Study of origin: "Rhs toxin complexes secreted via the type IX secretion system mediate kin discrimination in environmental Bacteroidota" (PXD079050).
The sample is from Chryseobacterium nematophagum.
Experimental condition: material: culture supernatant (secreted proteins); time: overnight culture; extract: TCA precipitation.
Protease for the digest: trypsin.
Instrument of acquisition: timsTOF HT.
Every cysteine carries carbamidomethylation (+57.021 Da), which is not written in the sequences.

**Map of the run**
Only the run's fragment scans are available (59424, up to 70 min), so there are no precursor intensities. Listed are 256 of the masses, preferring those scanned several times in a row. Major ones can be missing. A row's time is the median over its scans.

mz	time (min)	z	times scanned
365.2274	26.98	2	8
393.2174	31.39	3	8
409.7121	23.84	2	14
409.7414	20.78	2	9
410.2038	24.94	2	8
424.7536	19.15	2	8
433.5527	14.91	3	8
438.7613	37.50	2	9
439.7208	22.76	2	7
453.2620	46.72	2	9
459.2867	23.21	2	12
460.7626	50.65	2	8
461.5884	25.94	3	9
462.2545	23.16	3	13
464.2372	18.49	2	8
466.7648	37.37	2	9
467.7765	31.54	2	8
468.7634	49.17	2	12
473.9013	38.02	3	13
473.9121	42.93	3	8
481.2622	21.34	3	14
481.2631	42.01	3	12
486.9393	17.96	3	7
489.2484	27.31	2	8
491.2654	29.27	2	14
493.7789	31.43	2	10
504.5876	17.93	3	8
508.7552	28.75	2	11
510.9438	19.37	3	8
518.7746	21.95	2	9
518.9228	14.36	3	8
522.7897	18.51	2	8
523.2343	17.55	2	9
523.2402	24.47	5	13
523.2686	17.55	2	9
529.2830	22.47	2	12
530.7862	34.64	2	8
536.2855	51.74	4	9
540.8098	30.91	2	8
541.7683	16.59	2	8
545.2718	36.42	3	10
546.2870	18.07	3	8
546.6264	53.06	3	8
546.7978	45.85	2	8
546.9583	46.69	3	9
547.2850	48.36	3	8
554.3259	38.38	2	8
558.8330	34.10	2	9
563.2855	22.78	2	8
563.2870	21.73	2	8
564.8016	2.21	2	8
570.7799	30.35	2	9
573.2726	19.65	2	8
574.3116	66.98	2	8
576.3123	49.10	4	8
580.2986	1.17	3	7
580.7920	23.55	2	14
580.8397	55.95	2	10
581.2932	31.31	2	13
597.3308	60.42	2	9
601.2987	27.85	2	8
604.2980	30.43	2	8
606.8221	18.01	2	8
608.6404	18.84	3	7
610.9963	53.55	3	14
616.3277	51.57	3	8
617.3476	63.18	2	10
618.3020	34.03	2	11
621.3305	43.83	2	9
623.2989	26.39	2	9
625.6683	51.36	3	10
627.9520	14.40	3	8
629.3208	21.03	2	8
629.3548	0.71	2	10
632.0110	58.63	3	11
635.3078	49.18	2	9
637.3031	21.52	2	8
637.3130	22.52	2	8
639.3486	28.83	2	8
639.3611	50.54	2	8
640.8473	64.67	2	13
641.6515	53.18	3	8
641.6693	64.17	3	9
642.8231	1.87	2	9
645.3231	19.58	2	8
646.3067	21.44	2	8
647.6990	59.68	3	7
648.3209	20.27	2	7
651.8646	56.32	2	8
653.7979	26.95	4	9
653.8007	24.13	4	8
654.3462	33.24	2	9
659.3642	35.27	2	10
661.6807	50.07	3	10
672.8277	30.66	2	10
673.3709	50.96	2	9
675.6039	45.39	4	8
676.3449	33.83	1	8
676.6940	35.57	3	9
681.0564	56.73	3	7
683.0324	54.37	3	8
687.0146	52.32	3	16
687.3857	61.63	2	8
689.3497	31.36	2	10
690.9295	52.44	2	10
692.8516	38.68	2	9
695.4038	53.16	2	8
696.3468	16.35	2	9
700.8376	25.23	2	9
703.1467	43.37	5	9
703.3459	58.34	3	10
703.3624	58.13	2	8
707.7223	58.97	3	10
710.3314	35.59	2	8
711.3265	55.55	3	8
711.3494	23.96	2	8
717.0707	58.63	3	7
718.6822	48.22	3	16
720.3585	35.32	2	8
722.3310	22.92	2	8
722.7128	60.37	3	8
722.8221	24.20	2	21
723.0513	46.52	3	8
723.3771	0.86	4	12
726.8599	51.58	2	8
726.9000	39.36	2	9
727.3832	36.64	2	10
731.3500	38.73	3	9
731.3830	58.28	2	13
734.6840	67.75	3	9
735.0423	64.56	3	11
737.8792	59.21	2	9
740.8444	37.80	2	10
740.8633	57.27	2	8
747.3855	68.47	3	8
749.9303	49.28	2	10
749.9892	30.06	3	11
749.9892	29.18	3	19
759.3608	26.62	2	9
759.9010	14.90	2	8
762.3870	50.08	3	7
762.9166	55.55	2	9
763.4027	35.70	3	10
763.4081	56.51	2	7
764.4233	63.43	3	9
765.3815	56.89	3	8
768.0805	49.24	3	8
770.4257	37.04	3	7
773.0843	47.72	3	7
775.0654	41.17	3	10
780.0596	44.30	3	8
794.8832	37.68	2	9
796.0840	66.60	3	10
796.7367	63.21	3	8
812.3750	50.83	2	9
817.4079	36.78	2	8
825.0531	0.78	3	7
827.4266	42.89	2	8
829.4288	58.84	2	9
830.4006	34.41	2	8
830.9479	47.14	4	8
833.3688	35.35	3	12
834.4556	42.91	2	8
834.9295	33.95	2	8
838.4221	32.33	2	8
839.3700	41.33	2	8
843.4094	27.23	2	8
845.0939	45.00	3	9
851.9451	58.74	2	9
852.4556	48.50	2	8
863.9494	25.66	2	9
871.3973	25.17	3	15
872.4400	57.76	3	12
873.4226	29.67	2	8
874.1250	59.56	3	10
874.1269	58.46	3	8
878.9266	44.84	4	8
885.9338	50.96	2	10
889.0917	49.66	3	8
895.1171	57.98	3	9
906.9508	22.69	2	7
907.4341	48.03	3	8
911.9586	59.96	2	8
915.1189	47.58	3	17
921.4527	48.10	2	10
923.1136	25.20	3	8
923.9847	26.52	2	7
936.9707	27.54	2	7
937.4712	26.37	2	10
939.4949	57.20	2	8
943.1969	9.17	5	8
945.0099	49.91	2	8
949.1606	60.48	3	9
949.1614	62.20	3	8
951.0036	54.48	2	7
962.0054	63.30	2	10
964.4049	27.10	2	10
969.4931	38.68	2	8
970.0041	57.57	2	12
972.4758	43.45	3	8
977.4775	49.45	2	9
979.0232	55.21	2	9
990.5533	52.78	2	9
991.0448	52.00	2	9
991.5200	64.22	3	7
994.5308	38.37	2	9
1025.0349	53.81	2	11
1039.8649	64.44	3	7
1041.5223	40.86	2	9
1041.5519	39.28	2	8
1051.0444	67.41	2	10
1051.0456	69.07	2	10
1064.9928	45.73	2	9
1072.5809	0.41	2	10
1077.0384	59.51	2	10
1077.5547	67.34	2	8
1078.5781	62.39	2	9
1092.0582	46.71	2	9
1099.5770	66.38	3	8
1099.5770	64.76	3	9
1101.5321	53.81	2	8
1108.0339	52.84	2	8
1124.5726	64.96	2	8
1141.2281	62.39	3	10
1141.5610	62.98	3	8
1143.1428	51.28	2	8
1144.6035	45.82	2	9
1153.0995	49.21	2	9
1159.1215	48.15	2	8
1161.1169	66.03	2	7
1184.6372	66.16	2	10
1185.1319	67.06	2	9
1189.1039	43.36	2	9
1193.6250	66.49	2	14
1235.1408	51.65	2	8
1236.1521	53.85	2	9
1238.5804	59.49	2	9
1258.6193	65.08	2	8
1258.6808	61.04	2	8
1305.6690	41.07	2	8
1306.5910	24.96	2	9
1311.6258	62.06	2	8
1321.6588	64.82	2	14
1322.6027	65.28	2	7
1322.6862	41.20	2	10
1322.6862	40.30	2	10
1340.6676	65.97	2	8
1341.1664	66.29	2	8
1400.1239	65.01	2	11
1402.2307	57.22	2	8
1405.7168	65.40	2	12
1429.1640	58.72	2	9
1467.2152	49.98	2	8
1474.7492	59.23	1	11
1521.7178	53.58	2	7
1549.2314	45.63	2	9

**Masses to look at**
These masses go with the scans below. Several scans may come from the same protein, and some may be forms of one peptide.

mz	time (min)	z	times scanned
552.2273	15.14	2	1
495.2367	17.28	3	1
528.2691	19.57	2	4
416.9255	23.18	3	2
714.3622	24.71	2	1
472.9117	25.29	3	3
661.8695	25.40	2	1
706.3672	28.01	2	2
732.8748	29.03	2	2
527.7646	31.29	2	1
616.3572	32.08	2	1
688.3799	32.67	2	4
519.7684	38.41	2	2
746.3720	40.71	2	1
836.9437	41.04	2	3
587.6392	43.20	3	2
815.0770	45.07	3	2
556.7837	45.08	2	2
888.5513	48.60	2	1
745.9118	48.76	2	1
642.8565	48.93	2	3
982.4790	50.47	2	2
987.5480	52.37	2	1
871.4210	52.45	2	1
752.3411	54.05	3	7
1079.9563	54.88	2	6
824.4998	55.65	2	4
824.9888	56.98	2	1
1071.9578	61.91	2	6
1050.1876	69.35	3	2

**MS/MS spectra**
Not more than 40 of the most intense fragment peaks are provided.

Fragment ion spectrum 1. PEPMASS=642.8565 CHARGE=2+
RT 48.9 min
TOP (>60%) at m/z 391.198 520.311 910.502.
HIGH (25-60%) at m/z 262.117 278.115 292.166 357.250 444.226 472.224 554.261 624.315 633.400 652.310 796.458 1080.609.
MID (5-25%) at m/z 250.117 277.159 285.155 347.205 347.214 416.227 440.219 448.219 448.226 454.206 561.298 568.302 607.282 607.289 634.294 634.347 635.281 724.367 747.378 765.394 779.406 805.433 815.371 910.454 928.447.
Explained peaks:
| m/z | ion |
|---|---|
| 357.25 | y3 |
| 520.31 | y4 |
| 633.40 | y5 |
| 796.46 | y6 |
| 910.50 | y7 |
| 1080.61 | y9 |
| 262.12 | b3 |
| 652.31 | b6 |
| 765.39 | b7 |
| 928.45 | b8 |
| 472.22 | b5-17 |
| 634.29 | b6-18 |
| 635.28 | b6-17 |
| 747.38 | b7-18 |
| 910.45 | b8-18 |
| 568.30 | b10-18^2 |
| 624.32 | a6 |
| 634.35 | p-17^2 |
| 250.12 | internal-NY-28 |
| 278.12 | internal-NY |
| 285.16 | internal-GIN |
| 292.17 | internal-YK |
| 391.20 | internal-INY |
| 440.22 | internal-YIY |
| 448.22 | internal-GINY |
| 554.26 | internal-NYIY |
Top candidate: GFGINYIYKPL
Confidence: 0.99
Lower-ranked matches: n/a
Source protein: Uncharacterized protein (D1632_03385, A0A3M7LFZ5)

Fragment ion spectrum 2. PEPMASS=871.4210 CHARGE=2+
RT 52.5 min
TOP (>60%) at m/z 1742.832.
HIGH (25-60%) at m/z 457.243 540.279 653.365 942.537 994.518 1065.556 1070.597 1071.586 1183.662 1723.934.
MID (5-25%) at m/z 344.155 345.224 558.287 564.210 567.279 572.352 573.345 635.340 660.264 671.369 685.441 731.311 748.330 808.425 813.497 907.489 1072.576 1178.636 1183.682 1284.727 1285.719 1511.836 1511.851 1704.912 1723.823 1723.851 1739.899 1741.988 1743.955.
Explained peaks:
| m/z | ion |
|---|---|
| 567.28 | y5 |
| 808.43 | y7 |
| 907.49 | y8 |
| 994.52 | y9 |
| 1065.56 | y10 |
| 1178.64 | y11 |
| 564.21 | b6 |
| 748.33 | b8 |
| 660.26 | b7-17 |
| 731.31 | b8-17 |
Top candidate: GSSSNMLASVLQEAGYK
Confidence: 0.90
Lower-ranked matches: n/a
Source protein: Dihydrofolate synthase/folylpolyglutamate synthase (D1632_02385, A0A3M7LH17)
Probably mixed in: TQNLTIQEQLNIGIR [z=2] - b3 344.16, y3 345.22, b4 457.24, b5 558.29, y5 572.35, b6 671.37, y6 685.44, y7 813.50, y8 942.54, y9 1070.60, y10 1183.68, y11 1284.73, y13 1511.85

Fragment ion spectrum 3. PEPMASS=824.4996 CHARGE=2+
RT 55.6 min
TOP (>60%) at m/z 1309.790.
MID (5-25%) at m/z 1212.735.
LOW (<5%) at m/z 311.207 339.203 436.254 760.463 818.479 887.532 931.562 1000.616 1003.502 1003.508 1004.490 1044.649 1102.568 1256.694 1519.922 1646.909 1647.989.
Explained peaks:
| m/z | ion |
|---|---|
| 818.48 | y7 |
| 931.56 | y8 |
| 1044.65 | y9 |
| 1212.74 | y11 |
| 1309.79 | y12 |
| 1519.92 | y14 |
| 760.46 | y14^2 |
| 339.20 | b4 |
| 436.25 | b5 |
| 887.53 | b10 |
| 311.21 | a4 |
| 1647.99 | p |
Top candidate: GAPIPPAILGPQLLYK
Confidence: 0.90
Lower-ranked matches: n/a
Source protein: Uncharacterized protein (D1632_03385, A0A3M7LFZ5)

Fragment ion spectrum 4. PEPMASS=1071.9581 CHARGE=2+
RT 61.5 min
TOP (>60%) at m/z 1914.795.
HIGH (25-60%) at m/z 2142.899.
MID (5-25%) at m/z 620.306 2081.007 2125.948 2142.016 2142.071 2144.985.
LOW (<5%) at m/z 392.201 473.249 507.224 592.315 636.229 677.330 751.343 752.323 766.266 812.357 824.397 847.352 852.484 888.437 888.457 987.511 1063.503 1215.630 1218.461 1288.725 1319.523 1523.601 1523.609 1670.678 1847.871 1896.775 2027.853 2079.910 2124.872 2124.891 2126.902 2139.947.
Explained peaks:
| m/z | ion |
|---|---|
| 1218.46 | y9 |
| 1319.52 | y10 |
| 1523.60 | y12 |
| 1670.68 | y13 |
| 1914.80 | y15 |
| 2027.85 | y16 |
| 473.25 | b4 |
| 620.31 | b5 |
| 677.33 | b6 |
| 824.40 | b7 |
| 1896.78 | y15-18 |
| 592.32 | a5 |
| 2142.90 | p |
Top candidate: DIPFFGFTDEQM(+15.99)EEYMK
Confidence: 0.60
Lower-ranked matches: DIPFFGFTDEQMEEYM(+15.99)K 0.30
Source protein: Uncharacterized protein (D1632_08645, A0A3M7LDV1)

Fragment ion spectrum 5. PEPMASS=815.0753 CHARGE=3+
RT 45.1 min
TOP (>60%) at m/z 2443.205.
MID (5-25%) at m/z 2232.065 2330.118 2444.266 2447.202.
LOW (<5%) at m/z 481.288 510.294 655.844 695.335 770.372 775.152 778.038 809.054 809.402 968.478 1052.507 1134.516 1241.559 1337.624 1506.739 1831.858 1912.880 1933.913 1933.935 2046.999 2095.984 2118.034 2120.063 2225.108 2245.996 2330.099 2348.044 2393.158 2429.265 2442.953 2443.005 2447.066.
Explained peaks:
| m/z | ion |
|---|---|
| 1933.91 | y17 |
| 2047.00 | y18 |
| 2118.03 | y19 |
| 2330.12 | y21 |
| 510.29 | b5 |
| 1506.74 | b14-18 |
| 809.40 | p-17^3 |
| 2443.21 | p |
Top candidate: LPDAITSRPDELSEGEWEALSK
Confidence: 0.60
Lower-ranked matches: n/a
Source protein: YicC family protein (D1632_16430, A0A3M7L6S7), if the peptide is right

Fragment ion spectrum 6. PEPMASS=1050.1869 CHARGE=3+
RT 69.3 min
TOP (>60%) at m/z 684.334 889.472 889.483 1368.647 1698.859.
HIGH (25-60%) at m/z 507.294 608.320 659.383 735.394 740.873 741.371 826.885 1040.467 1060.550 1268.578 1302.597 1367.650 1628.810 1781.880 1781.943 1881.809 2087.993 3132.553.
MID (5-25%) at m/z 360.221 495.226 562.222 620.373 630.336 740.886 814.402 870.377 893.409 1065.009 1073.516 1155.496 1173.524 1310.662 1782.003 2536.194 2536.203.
Explained peaks:
| m/z | ion |
|---|---|
| 360.22 | y3 |
| 507.29 | y4 |
| 620.37 | y5 |
| 735.39 | y6 |
| 889.48 | y8 |
| 1060.55 | y10 |
| 1781.88 | y16 |
| 870.38 | b7 |
| 1040.47 | b9 |
| 1155.50 | b10 |
| 1268.58 | b11 |
| 1367.65 | b12 |
| 1698.86 | b15 |
| 495.23 | internal-FAFE |
| 1368.65 | b12 13C |
Top candidate: FFMSLEDAVDLVLFAFENGNPGDLFVNK
Confidence: 0.90
Lower-ranked matches: n/a
Source protein: UDP-glucose 4-epimerase (D1631_06910, A0A3M7LAT6)

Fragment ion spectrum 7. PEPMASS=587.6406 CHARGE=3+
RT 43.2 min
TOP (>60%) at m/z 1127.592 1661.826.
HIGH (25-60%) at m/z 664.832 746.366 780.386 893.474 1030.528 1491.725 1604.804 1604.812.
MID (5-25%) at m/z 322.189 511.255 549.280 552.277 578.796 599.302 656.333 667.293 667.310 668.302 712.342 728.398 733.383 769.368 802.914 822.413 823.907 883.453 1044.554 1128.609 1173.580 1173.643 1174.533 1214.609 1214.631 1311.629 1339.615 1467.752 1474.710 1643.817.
Explained peaks:
| m/z | ion |
|---|---|
| 552.28 | y4 |
| 667.31 | y5 |
| 780.39 | y6 |
| 893.47 | y7 |
| 1030.53 | y8 |
| 1127.59 | y9 |
| 1214.61 | y10 |
| 664.83 | y11^2 |
| 1491.73 | y12 |
| 746.37 | y12^2 |
| 1604.80 | y13 |
| 802.91 | y13^2 |
| 1661.83 | y14 |
| 599.30 | y10-17^2 |
| 1311.63 | y11-17 |
| 1474.71 | y12-17 |
| 1643.82 | y14-18 |
| 822.41 | y14-18^2 |
Top candidate: VGLYNSPHLIDFTER
Confidence: 0.99
Lower-ranked matches: n/a
Source protein: Dihydrofolate synthase/folylpolyglutamate synthase (D1632_02385, A0A3M7LH17)

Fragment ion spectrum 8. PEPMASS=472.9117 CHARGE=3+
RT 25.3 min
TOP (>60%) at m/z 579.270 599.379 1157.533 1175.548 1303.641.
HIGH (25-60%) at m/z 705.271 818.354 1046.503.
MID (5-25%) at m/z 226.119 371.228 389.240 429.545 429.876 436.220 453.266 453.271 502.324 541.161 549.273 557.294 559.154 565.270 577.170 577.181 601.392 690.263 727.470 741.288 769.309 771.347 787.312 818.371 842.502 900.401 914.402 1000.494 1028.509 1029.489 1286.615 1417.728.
Explained peaks:
| m/z | ion |
|---|---|
| 389.24 | y3 |
| 1303.64 | y12 |
| 557.29 | b6 |
| 1157.53 | b11 |
| 371.23 | y3-18 |
| 1286.62 | y12-17 |
Top candidate: LGEISGLDENEIK
Confidence: 0.30
Lower-ranked matches: n/a
Source protein: AAA family ATPase (D1632_16295, A0A3M7L790), if the peptide is right

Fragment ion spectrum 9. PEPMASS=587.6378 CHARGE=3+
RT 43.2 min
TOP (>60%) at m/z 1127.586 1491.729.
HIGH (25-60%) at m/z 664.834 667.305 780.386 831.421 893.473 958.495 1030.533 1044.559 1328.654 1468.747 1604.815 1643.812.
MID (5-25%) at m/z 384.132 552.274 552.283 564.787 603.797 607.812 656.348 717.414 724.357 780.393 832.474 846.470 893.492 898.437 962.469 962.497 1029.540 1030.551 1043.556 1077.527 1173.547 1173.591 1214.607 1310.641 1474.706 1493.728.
Same precursor as scan 7 and at about the same time. Shared peaks include scan 7's y6, y7, y8, y9, y10, y11^2, y12 and y13.
Explained peaks:
| m/z | ion |
|---|---|
| 552.27 | y4 |
| 667.31 | y5 |
| 780.39 | y6 |
| 893.47 | y7 |
| 1030.53 | y8 |
| 1127.59 | y9 |
| 1214.61 | y10 |
| 607.81 | y10^2 |
| 1328.65 | y11 |
| 664.83 | y11^2 |
| 1491.73 | y12 |
| 1604.82 | y13 |
| 831.42 | y14^2 |
| 1310.64 | y11-18 |
| 1474.71 | y12-17 |
| 1643.81 | y14-18 |
Top candidate: VGLYNSPHLIDFTER
Confidence: 0.99
Lower-ranked matches: n/a
Source protein: Dihydrofolate synthase/folylpolyglutamate synthase (D1632_02385, A0A3M7LH17)

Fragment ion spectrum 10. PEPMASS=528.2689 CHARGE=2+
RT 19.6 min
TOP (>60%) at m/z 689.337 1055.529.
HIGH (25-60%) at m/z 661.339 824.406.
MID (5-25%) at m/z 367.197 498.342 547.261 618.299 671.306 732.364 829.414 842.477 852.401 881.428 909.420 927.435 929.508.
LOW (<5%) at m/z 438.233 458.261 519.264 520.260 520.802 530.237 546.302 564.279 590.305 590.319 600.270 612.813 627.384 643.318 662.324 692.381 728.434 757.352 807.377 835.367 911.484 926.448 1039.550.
Explained peaks:
| m/z | ion |
|---|---|
| 367.20 | y3 |
| 438.23 | y4 |
| 547.26 | b4 |
| 618.30 | b5 |
| 689.34 | b6 |
| 852.40 | b7 |
| 909.42 | b8 |
| 530.24 | b4-17 |
| 835.37 | b7-17 |
| 590.31 | a5 |
| 661.34 | a6 |
| 824.41 | a7 |
| 881.43 | a8 |
| 519.26 | p-18^2 |
| 1055.53 | p |
Top candidate: RNFEAAYGK
Confidence: 0.99
Lower-ranked matches: n/a
Source protein: Uncharacterized protein (D1632_08645, A0A3M7LDV1)

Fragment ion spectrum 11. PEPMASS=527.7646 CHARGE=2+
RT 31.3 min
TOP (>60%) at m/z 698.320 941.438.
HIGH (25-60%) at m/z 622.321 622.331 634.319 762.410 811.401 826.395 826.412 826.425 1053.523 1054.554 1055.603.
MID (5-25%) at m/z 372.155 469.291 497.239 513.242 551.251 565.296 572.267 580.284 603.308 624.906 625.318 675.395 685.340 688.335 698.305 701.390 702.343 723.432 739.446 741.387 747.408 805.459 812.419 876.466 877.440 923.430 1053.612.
Explained peaks:
| m/z | ion |
|---|---|
| 565.30 | y5 |
| 622.32 | y6 |
| 826.41 | y8 |
| 941.44 | y9 |
| 762.41 | y8-64 |
| 877.44 | y9-64 |
| 923.43 | y9-18 |
Top candidate: IDGFGSM(+15.99)ALK
Confidence: 0.90
Lower-ranked matches: n/a
Source protein: Alkylphosphonate utilization protein (D1632_15260, A0A3M7LA69)

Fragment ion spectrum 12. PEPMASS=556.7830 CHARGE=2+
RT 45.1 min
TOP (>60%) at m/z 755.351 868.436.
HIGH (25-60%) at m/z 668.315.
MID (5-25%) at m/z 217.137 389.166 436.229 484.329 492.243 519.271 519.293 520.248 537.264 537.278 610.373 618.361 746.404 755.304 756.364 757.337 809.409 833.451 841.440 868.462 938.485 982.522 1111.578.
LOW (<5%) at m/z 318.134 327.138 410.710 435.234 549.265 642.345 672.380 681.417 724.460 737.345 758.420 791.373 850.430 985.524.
Explained peaks:
| m/z | ion |
|---|---|
| 436.23 | y4 |
| 537.28 | y5 |
| 668.32 | y6 |
| 755.35 | y7 |
| 868.44 | y8 |
| 519.27 | y5-18 |
| 520.25 | y5-17 |
| 737.35 | y7-18 |
| 850.43 | y8-18 |
| 217.14 | a2 |
Top candidate: MILSMTGFGR
Confidence: 0.99
Lower-ranked matches: n/a
Source protein: YicC family protein (D1632_16430, A0A3M7L6S7)

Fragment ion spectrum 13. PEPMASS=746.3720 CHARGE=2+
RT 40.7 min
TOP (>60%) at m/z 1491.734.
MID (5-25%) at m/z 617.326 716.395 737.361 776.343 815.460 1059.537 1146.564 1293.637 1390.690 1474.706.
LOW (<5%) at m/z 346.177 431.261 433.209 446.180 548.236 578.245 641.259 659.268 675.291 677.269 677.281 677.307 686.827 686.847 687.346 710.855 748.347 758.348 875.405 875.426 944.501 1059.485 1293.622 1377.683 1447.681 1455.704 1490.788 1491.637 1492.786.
Explained peaks:
| m/z | ion |
|---|---|
| 431.26 | y4 |
| 617.33 | y6 |
| 716.40 | y7 |
| 815.46 | y8 |
| 944.50 | y9 |
| 1059.54 | y10 |
| 1146.56 | y11 |
| 1293.64 | y12 |
| 1390.69 | y13 |
| 346.18 | b3 |
| 433.21 | b4 |
| 548.24 | b5 |
| 677.28 | b6 |
| 776.34 | b7 |
| 686.85 | y13-18^2 |
| 659.27 | b6-18 |
| 748.35 | a7 |
| 737.36 | p-18^2 |
| 1491.73 | p |
| 687.35 | y13-18^2 13C |
Top candidate: TPFSDEVVGELNGK
Confidence: 0.99
Lower-ranked matches: n/a
Source protein: Uncharacterized protein (D1632_08645, A0A3M7LDV1)

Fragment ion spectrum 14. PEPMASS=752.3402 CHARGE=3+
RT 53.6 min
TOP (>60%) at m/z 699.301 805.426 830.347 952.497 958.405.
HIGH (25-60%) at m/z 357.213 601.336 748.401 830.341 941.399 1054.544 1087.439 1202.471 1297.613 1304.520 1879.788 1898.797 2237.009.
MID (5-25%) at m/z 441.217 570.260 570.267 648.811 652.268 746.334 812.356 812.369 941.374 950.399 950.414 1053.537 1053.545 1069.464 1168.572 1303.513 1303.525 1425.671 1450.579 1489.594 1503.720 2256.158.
Explained peaks:
| m/z | ion |
|---|---|
| 441.22 | y3 |
| 570.26 | y4 |
| 699.30 | y5 |
| 830.34 | y6 |
| 958.41 | y7 |
| 1087.44 | y8 |
| 1202.47 | y9 |
| 1303.51 | y10 |
| 652.27 | y10^2 |
| 1450.58 | y11 |
| 1898.80 | y15 |
| 357.21 | b3 |
| 601.34 | b5 |
| 748.40 | b6 |
| 805.43 | b7 |
| 952.50 | b8 |
| 1053.54 | b9 |
| 1168.57 | b10 |
| 1297.61 | b11 |
| 1425.67 | b12 |
| 941.37 | y7-17 |
| 1489.59 | y12-18 |
| 941.40 | y15-17^2 |
| 746.33 | p-18^3 |
| 1304.52 | y10 13C |
Top candidate: KDIPFFGFTDEQMEEYMK
Confidence: 0.99
Lower-ranked matches: n/a
Source protein: Uncharacterized protein (D1632_08645, A0A3M7LDV1)

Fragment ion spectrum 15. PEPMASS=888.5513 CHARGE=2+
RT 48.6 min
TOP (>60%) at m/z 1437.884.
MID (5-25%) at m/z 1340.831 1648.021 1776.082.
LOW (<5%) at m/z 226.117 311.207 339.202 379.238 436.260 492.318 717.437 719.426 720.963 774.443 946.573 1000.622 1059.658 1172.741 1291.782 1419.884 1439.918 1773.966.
Relative to scan 3, the neutral mass is about 128.10 Da heavier. The peaks in common include that scan's b4 and b5. Shifted by that mass: that scan's y7 to 946.57 (y8 here), y8 to 1059.66 (y9 here), y9 to 1172.74 (y10 here), y11 to 1340.83 (y12 here), y12 to 1437.88 (y13 here).
Explained peaks:
| m/z | ion |
|---|---|
| 946.57 | y8 |
| 1059.66 | y9 |
| 1172.74 | y10 |
| 1340.83 | y12 |
| 1437.88 | y13 |
| 1648.02 | y15 |
| 226.12 | b3 |
| 339.20 | b4 |
| 436.26 | b5 |
| 717.44 | b8 |
| 311.21 | a4 |
| 1776.08 | p |
| 379.24 | internal-APIP |
| 492.32 | internal-PPAIL |
Top candidate: GAPIPPAILGPQLLYKK
Confidence: 0.90
Lower-ranked matches: n/a
Source protein: Uncharacterized protein (D1632_03385, A0A3M7LFZ5)

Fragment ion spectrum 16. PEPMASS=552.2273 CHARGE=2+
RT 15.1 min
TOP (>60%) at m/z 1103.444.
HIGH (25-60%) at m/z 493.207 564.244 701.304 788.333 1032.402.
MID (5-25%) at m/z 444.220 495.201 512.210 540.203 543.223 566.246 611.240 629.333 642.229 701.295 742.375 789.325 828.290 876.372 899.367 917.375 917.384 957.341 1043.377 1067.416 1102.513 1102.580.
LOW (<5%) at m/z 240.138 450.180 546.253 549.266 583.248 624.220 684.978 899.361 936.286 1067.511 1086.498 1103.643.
Explained peaks:
| m/z | ion |
|---|---|
| 788.33 | y6 |
| 1032.40 | y8 |
| 583.25 | y4-17 |
| 543.22 | p-18^2 |
| 1103.44 | p |
Top candidate: AEDMGDFYR
Confidence: 0.45
Lower-ranked matches: n/a
Source protein: UDP-glucose 4-epimerase (D1631_06910, A0A3M7LAT6), if the peptide is right

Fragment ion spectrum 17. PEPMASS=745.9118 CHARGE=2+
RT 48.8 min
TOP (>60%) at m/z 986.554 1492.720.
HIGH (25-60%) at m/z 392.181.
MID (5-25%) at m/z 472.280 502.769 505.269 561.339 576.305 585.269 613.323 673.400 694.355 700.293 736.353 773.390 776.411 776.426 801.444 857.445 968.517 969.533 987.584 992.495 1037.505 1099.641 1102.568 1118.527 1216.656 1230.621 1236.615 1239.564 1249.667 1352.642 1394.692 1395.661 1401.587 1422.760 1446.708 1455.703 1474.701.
Explained peaks:
| m/z | ion |
|---|---|
| 576.31 | y5 |
| 776.41 | y7 |
| 986.55 | y9 |
| 1099.64 | y10 |
| 392.18 | b3 |
| 505.27 | b4 |
| 969.53 | y9-17 |
| 613.32 | internal-PISISD |
Top candidate: VEYIPISISDLNK
Confidence: 0.90
Lower-ranked matches: n/a
Source protein: Leucine-rich repeat domain-containing protein (D1632_14095, A0A3M7L7Y8)

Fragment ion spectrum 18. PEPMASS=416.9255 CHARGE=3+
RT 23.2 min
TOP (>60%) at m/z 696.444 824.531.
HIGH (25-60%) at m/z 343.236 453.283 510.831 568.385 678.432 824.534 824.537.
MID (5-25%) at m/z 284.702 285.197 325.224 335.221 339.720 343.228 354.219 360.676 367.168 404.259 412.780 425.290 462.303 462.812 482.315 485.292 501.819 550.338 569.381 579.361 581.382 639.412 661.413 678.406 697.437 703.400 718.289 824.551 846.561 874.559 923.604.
Explained peaks:
| m/z | ion |
|---|---|
| 343.24 | y3 |
| 568.39 | y5 |
| 639.41 | y6 |
| 696.44 | y7 |
| 824.53 | y8 |
| 923.60 | y9 |
| 462.30 | y9^2 |
| 510.83 | y10^2 |
| 325.22 | y3-18 |
| 404.26 | y8-17^2 |
| 453.28 | internal-PVKGA |
| 550.34 | internal-PVKGAP |
Top candidate: DLPVKGAPKPVK
Confidence: 0.99
Lower-ranked matches: n/a
Source protein: Alkylphosphonate utilization protein (D1632_15260, A0A3M7LA69)

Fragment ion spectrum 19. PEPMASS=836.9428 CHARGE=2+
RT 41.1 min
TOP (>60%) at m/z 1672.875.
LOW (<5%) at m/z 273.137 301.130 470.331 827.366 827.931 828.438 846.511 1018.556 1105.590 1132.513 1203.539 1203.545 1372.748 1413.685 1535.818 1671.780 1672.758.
Explained peaks:
| m/z | ion |
|---|---|
| 470.33 | y4 |
| 846.51 | y8 |
| 1018.56 | y10 |
| 1105.59 | y11 |
| 1372.75 | y14 |
| 1535.82 | y15 |
| 301.13 | b2 |
| 827.37 | b8 |
| 1132.51 | b11 |
| 1203.55 | b12 |
| 1413.69 | b14 |
| 273.14 | a2 |
| 827.93 | p-18^2 |
| 828.44 | p-17^2 |
| 1672.88 | p |
Top candidate: HYGPLSGDTFGAPIIK
Confidence: 0.99
Lower-ranked matches: n/a
Source protein: Uncharacterized protein (D1632_03385, A0A3M7LFZ5)

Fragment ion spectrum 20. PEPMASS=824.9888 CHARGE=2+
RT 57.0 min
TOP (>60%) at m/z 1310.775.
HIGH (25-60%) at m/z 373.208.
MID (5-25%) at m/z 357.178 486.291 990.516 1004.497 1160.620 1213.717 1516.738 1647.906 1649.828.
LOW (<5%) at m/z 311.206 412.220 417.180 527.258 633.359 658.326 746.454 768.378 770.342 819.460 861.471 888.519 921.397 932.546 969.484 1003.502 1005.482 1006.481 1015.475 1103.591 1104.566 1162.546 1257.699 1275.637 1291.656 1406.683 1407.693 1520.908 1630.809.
Explained peaks: -
Top candidate: no peptide assigned

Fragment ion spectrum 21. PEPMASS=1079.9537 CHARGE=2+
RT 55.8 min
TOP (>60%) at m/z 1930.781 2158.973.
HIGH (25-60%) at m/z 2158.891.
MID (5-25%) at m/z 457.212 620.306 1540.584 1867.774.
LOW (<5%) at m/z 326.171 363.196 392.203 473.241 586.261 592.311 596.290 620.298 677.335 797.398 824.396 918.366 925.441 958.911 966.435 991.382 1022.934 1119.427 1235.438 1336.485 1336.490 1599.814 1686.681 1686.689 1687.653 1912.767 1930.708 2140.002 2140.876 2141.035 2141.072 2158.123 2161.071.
Explained peaks:
| m/z | ion |
|---|---|
| 457.21 | y3 |
| 586.26 | y4 |
| 1119.43 | y8 |
| 1686.68 | y13 |
| 1930.78 | y15 |
| 326.17 | b3 |
| 473.24 | b4 |
| 620.31 | b5 |
| 677.34 | b6 |
| 824.40 | b7 |
| 925.44 | b8 |
| 1912.77 | y15-18 |
| 592.31 | a5 |
| 2158.89 | p |
| 596.29 | internal-PFFGF |
Top candidate: DIPFFGFTDEQM(+15.99)EEYM(+15.99)K
Confidence: 0.99
Lower-ranked matches: n/a
Source protein: Uncharacterized protein (D1632_08645, A0A3M7LDV1)

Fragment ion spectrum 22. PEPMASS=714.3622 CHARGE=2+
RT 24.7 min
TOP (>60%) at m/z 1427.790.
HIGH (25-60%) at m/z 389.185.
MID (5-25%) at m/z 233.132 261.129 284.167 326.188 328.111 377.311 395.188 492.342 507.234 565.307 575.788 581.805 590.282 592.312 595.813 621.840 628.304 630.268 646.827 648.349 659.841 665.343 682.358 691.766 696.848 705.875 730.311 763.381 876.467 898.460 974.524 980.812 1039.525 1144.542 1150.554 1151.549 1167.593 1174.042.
Explained peaks:
| m/z | ion |
|---|---|
| 284.17 | y2 |
| 648.35 | y5 |
| 763.38 | y6 |
| 876.47 | y7 |
| 1039.53 | y8 |
| 1167.59 | y9 |
| 261.13 | b2 |
| 389.19 | b3 |
| 665.34 | b5 |
| 1144.54 | b9 |
| 1150.55 | y9-17 |
| 575.79 | y9-17^2 |
| 233.13 | a2 |
| 682.36 | p-64^2 |
| 1151.55 | y9-17 13C |
Top candidate: M(+15.99)IQYLDNIHHK
Confidence: 0.99
Lower-ranked matches: n/a
Source protein: 3-deoxy-8-phosphooctulonate synthase (D1631_11305, A0A3M7THV5)

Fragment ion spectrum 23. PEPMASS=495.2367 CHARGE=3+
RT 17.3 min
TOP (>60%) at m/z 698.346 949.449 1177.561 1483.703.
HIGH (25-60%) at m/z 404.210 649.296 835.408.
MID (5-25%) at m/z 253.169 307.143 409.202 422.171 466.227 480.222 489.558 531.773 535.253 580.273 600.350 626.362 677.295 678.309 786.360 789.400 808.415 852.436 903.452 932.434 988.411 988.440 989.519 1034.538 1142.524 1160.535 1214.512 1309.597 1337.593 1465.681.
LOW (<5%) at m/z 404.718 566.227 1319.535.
Explained peaks:
| m/z | ion |
|---|---|
| 307.14 | y2 |
| 422.17 | y3 |
| 535.25 | y4 |
| 649.30 | y5 |
| 786.36 | y6 |
| 988.41 | y8 |
| 1214.51 | y10 |
| 698.35 | b6 |
| 835.41 | b7 |
| 949.45 | b8 |
| 531.77 | b9^2 |
| 1177.56 | b10 |
| 1337.59 | b11 |
| 677.30 | y11-17^2 |
| 253.17 | b2-17 |
| 409.20 | b7-18^2 |
| 932.43 | b8-17 |
| 466.23 | b8-18^2 |
| 1160.54 | b10-17 |
| 580.27 | b10-18^2 |
| 1309.60 | a11 |
| 489.56 | p-17^3 |
| 1483.70 | p |
| 480.22 | internal-DHNI |
Top candidate: LRPESDHNIDCK
Confidence: 0.99
Lower-ranked matches: n/a
Source protein: Alkylphosphonate utilization protein (D1632_15260, A0A3M7LA69)

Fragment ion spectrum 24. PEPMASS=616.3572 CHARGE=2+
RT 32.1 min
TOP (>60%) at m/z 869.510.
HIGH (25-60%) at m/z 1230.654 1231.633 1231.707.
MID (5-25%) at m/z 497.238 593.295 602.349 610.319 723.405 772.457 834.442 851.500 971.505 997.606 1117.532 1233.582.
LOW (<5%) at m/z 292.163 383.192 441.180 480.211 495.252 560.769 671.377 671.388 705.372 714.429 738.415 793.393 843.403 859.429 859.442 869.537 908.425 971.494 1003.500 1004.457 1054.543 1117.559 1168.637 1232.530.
Explained peaks:
| m/z | ion |
|---|---|
| 602.35 | y5 |
| 772.46 | y7 |
| 869.51 | y8 |
| 997.61 | y9 |
| 859.43 | b8 |
| 851.50 | y8-18 |
| 1231.71 | p |
| 383.19 | internal-PGLD |
| 497.24 | internal-PGLDN |
| 610.32 | internal-PGLDNI |
Top candidate: AYKPGLDNIIK
Confidence: 0.99
Lower-ranked matches: n/a
Source protein: Dihydrofolate synthase/folylpolyglutamate synthase (D1632_02385, A0A3M7LH17)

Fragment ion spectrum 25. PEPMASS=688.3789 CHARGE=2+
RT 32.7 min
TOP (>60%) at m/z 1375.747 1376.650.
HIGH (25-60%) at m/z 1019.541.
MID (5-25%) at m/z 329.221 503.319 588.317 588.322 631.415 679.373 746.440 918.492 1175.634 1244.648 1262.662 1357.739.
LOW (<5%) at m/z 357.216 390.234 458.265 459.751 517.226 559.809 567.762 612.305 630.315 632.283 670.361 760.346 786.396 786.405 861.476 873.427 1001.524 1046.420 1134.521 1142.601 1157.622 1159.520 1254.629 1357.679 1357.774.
Explained peaks: -
Top candidate: unassigned

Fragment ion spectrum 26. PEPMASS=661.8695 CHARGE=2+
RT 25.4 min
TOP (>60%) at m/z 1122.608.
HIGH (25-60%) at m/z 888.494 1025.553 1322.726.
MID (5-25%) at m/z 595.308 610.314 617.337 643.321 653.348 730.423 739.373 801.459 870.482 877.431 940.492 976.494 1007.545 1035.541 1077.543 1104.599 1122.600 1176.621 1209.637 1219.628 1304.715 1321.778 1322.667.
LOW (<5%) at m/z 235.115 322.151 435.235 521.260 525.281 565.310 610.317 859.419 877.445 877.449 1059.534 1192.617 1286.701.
Explained peaks:
| m/z | ion |
|---|---|
| 617.34 | y5 |
| 730.42 | y6 |
| 801.46 | y7 |
| 888.49 | y8 |
| 1025.55 | y9 |
| 1122.61 | y10 |
| 1209.64 | y11 |
| 435.24 | b4 |
| 940.49 | b9 |
| 1077.54 | b10 |
| 1176.62 | b11 |
| 870.48 | y8-18 |
| 1007.55 | y9-18 |
| 1104.60 | y10-18 |
| 1192.62 | y11-17 |
| 1059.53 | b10-18 |
| 653.35 | p-17^2 |
| 1322.73 | p |
| 322.15 | internal-SPH |
Top candidate: LSPHSAIFSHVK
Confidence: 0.99
Lower-ranked matches: n/a
Source protein: NAD(P)/FAD-dependent oxidoreductase (D1631_04590, A0A3M7TF51)

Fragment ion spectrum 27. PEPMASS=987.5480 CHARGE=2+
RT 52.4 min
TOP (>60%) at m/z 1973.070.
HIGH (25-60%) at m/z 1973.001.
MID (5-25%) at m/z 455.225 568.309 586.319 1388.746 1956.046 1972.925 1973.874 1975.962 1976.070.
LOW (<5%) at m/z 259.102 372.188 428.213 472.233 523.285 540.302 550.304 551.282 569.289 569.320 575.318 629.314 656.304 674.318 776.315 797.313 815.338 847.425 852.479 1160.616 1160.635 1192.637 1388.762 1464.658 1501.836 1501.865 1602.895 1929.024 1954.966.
Explained peaks:
| m/z | ion |
|---|---|
| 575.32 | y6 |
| 1192.64 | y11 |
| 1388.75 | y13 |
| 1501.84 | y14 |
| 1602.90 | y15 |
| 259.10 | b3 |
| 372.19 | b4 |
| 586.32 | b6 |
| 455.23 | b5-18 |
| 568.31 | b6-18 |
| 569.29 | b6-17 |
Top candidate: SGNITLPVNLNYISGNGIK
Confidence: 0.90
Lower-ranked matches: n/a
Source protein: RHS repeat protein (D1632_14120, A0A3M7LB16)

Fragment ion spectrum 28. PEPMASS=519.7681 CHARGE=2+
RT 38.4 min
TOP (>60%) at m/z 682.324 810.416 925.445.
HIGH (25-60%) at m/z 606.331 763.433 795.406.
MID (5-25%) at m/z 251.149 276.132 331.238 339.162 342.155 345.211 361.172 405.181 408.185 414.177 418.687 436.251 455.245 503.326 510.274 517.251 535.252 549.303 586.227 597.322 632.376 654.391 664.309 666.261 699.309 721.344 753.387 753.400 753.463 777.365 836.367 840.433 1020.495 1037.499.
Compared with scan 11, the neutral mass is about 15.99 Da lighter. Moved by the same mass: scan 11's y5 to 549.30, y6 to 606.33, y8 to 810.42, y9 to 925.45.
Explained peaks:
| m/z | ion |
|---|---|
| 331.24 | y3 |
| 549.30 | y5 |
| 606.33 | y6 |
| 753.40 | y7 |
| 810.42 | y8 |
| 925.45 | y9 |
Top candidate: IDGFGSMALK
Confidence: 0.99
Lower-ranked matches: n/a
Source protein: Alkylphosphonate utilization protein (D1632_15260, A0A3M7LA69)

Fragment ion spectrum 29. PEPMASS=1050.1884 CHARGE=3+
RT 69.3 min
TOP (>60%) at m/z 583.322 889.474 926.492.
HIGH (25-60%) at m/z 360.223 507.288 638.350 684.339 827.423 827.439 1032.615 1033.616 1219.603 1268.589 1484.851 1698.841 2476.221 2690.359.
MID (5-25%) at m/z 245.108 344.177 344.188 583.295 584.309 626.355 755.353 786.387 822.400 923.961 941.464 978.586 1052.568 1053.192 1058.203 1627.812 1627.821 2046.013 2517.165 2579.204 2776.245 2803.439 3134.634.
The same precursor as scan 6 and at about the same time. Shared peaks include scan 6's b11, b15, y3, y4 and y8.
Explained peaks:
| m/z | ion |
|---|---|
| 360.22 | y3 |
| 507.29 | y4 |
| 889.47 | y8 |
| 755.35 | b6 |
| 1268.59 | b11 |
| 1627.81 | b14 |
| 1698.84 | b15 |
Top candidate: FFMSLEDAVDLVLFAFENGNPGDLFVNK
Confidence: 0.90
Lower-ranked matches: n/a
Source protein: UDP-glucose 4-epimerase (D1631_06910, A0A3M7LAT6)

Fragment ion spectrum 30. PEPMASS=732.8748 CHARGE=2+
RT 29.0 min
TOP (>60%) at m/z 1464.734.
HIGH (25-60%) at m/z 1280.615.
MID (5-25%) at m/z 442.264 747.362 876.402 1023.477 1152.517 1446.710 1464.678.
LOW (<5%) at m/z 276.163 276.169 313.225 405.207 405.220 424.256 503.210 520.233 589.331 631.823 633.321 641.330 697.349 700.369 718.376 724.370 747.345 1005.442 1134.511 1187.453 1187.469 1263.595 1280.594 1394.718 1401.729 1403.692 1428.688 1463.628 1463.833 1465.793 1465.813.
Explained peaks:
| m/z | ion |
|---|---|
| 276.17 | y2 |
| 405.21 | y3 |
| 520.23 | y4 |
| 633.32 | y5 |
| 747.36 | y6 |
| 876.40 | y7 |
| 1023.48 | y8 |
| 1152.52 | y9 |
| 1280.62 | y10 |
| 697.35 | y11^2 |
| 313.23 | b3 |
| 442.26 | b4 |
| 589.33 | b5 |
| 718.38 | b6 |
| 503.21 | y4-17 |
| 1134.51 | y9-18 |
| 1263.60 | y10-17 |
| 424.26 | b4-18 |
| 700.37 | b6-18 |
| 1464.73 | p |
Top candidate: ALKEFENIDETR
Confidence: 0.99
Lower-ranked matches: n/a
Source protein: YicC family protein (D1632_16430, A0A3M7L6S7)

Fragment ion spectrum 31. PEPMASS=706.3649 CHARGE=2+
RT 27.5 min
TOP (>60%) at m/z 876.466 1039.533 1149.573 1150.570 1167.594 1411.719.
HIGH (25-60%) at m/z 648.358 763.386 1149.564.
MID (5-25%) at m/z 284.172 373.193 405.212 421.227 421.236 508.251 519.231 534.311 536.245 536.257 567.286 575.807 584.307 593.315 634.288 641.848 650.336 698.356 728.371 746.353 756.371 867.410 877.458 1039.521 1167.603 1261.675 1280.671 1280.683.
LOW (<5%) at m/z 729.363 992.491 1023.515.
Against scan 22, the neutral mass is about 15.99 Da lighter. The peaks in common include that scan's y2, y5, y6, y7, y8 and y9. Shifted by that mass: that scan's b3 to 373.19.
Explained peaks:
| m/z | ion |
|---|---|
| 284.17 | y2 |
| 421.23 | y3 |
| 534.31 | y4 |
| 648.36 | y5 |
| 763.39 | y6 |
| 876.47 | y7 |
| 1039.53 | y8 |
| 1167.59 | y9 |
| 584.31 | y9^2 |
| 1280.67 | y10 |
| 373.19 | b3 |
| 536.26 | b4 |
| 1149.57 | y9-18 |
| 1150.57 | y9-17 |
| 519.23 | b4-17 |
| 746.35 | b6-18 |
| 1411.72 | p |
| 405.21 | internal-IQY |
Top candidate: MIQYLDNIHHK
Confidence: 0.99
Lower-ranked matches: n/a
Source protein: 3-deoxy-8-phosphooctulonate synthase (D1631_11305, A0A3M7THV5)

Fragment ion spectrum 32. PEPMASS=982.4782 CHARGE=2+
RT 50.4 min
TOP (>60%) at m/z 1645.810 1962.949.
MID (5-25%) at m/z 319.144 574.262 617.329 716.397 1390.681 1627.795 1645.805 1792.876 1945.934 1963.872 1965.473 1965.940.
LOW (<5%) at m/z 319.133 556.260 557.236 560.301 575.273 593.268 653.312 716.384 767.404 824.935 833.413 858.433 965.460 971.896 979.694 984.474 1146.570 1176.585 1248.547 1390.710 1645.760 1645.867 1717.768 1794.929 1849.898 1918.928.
Compared with scan 13, this peptide measures about 472.21 Da heavier. Recurring here: that scan's y6, y7, y11 and y13. Shifted by that mass: scan 13's b7 to 1248.55 (b12 here).
Explained peaks:
| m/z | ion |
|---|---|
| 560.30 | y5 |
| 617.33 | y6 |
| 716.40 | y7 |
| 1146.57 | y11 |
| 1390.68 | y13 |
| 1645.81 | y16 |
| 1792.88 | y17 |
| 1849.90 | y18 |
| 319.14 | b3 |
| 574.26 | b6 |
| 1248.55 | b12 |
| 1627.80 | y16-18 |
| 556.26 | b6-18 |
| 557.24 | b6-17 |
| 653.31 | b7-18 |
Top candidate: NGFPGTPFSDEVVGELNGK
Confidence: 0.90
Lower-ranked matches: n/a
Source protein: Uncharacterized protein (D1632_08645, A0A3M7LDV1)

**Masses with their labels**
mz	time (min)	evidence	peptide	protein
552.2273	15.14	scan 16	AEDMGDFYR (only a guess)	UDP-glucose 4-epimerase (A0A3M7LAT6), if the peptide is right
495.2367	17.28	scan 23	LRPESDHNIDCK	Alkylphosphonate utilization protein (A0A3M7LA69)
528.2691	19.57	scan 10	RNFEAAYGK	Uncharacterized protein (A0A3M7LDV1)
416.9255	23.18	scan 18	DLPVKGAPKPVK	Alkylphosphonate utilization protein (A0A3M7LA69)
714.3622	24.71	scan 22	M(+15.99)IQYLDNIHHK	3-deoxy-8-phosphooctulonate synthase (A0A3M7THV5)
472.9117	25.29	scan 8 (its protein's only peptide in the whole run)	LGEISGLDENEIK (only a guess)	AAA family ATPase (A0A3M7L790), if the peptide is right (rests on one peptide)
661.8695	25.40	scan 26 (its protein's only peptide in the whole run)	LSPHSAIFSHVK	NAD(P)/FAD-dependent oxidoreductase (A0A3M7TF51) (rests on one peptide)
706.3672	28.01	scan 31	MIQYLDNIHHK	3-deoxy-8-phosphooctulonate synthase (A0A3M7THV5)
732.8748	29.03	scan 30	ALKEFENIDETR	YicC family protein (A0A3M7L6S7)
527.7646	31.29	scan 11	IDGFGSM(+15.99)ALK	Alkylphosphonate utilization protein (A0A3M7LA69)
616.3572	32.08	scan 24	AYKPGLDNIIK	Dihydrofolate synthase/folylpolyglutamate synthase (A0A3M7LH17)
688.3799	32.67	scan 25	unassigned	-
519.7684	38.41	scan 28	IDGFGSMALK	Alkylphosphonate utilization protein (A0A3M7LA69)
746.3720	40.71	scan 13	TPFSDEVVGELNGK	Uncharacterized protein (A0A3M7LDV1)
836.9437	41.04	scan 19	HYGPLSGDTFGAPIIK	Uncharacterized protein (A0A3M7LFZ5)
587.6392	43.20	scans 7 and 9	VGLYNSPHLIDFTER	Dihydrofolate synthase/folylpolyglutamate synthase (A0A3M7LH17)
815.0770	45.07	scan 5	LPDAITSRPDELSEGEWEALSK (uncertain)	YicC family protein (A0A3M7L6S7), if the peptide is right
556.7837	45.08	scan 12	MILSMTGFGR	YicC family protein (A0A3M7L6S7)
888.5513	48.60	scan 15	GAPIPPAILGPQLLYKK	Uncharacterized protein (A0A3M7LFZ5)
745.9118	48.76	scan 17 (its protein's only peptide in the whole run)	VEYIPISISDLNK	Leucine-rich repeat domain-containing protein (A0A3M7L7Y8) (rests on one peptide)
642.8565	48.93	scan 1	GFGINYIYKPL	Uncharacterized protein (A0A3M7LFZ5)
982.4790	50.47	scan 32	NGFPGTPFSDEVVGELNGK	Uncharacterized protein (A0A3M7LDV1)
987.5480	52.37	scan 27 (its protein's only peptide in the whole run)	SGNITLPVNLNYISGNGIK	RHS repeat protein (A0A3M7LB16) (rests on one peptide)
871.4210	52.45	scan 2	GSSSNMLASVLQEAGYK	Dihydrofolate synthase/folylpolyglutamate synthase (A0A3M7LH17)
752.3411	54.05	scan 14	KDIPFFGFTDEQMEEYMK	Uncharacterized protein (A0A3M7LDV1)
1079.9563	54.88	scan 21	DIPFFGFTDEQM(+15.99)EEYM(+15.99)K	Uncharacterized protein (A0A3M7LDV1)
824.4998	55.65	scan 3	GAPIPPAILGPQLLYK	Uncharacterized protein (A0A3M7LFZ5)
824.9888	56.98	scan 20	unassigned	-
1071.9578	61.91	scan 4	DIPFFGFTDEQM(+15.99)EEYMK (site uncertain)	Uncharacterized protein (A0A3M7LDV1)
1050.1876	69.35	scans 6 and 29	FFMSLEDAVDLVLFAFENGNPGDLFVNK	UDP-glucose 4-epimerase (A0A3M7LAT6)

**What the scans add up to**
- Scans 1, 3, 15 and 19: 4 peptides of Uncharacterized protein (D1632_03385, A0A3M7LFZ5). These scans cover residues 135-151, 206-221 and 299-309 of its 309 residues.
- Scans 2, 7, 9 and 24: 3 peptides of Dihydrofolate synthase/folylpolyglutamate synthase (D1632_02385, A0A3M7LH17). These scans cover residues 27-37 and 61-92 of its 414 residues.
- Scans 4, 10, 13, 14, 21 and 32: 5 peptides of Uncharacterized protein (D1632_08645, A0A3M7LDV1). These scans cover residues 25-43, 48-65 and 69-77 of its 77 residues.
- Scans 11, 18, 23 and 28: 3 peptides of Alkylphosphonate utilization protein (D1632_15260, A0A3M7LA69). These scans cover residues 65-76 and 86-107 of its 114 residues.
- Scans 12 and 30: 2 peptides of YicC family protein (D1632_16430, A0A3M7L6S7). These scans cover residues 1-10 and 187-198 of its 285 residues. Scan 5 may belong here too.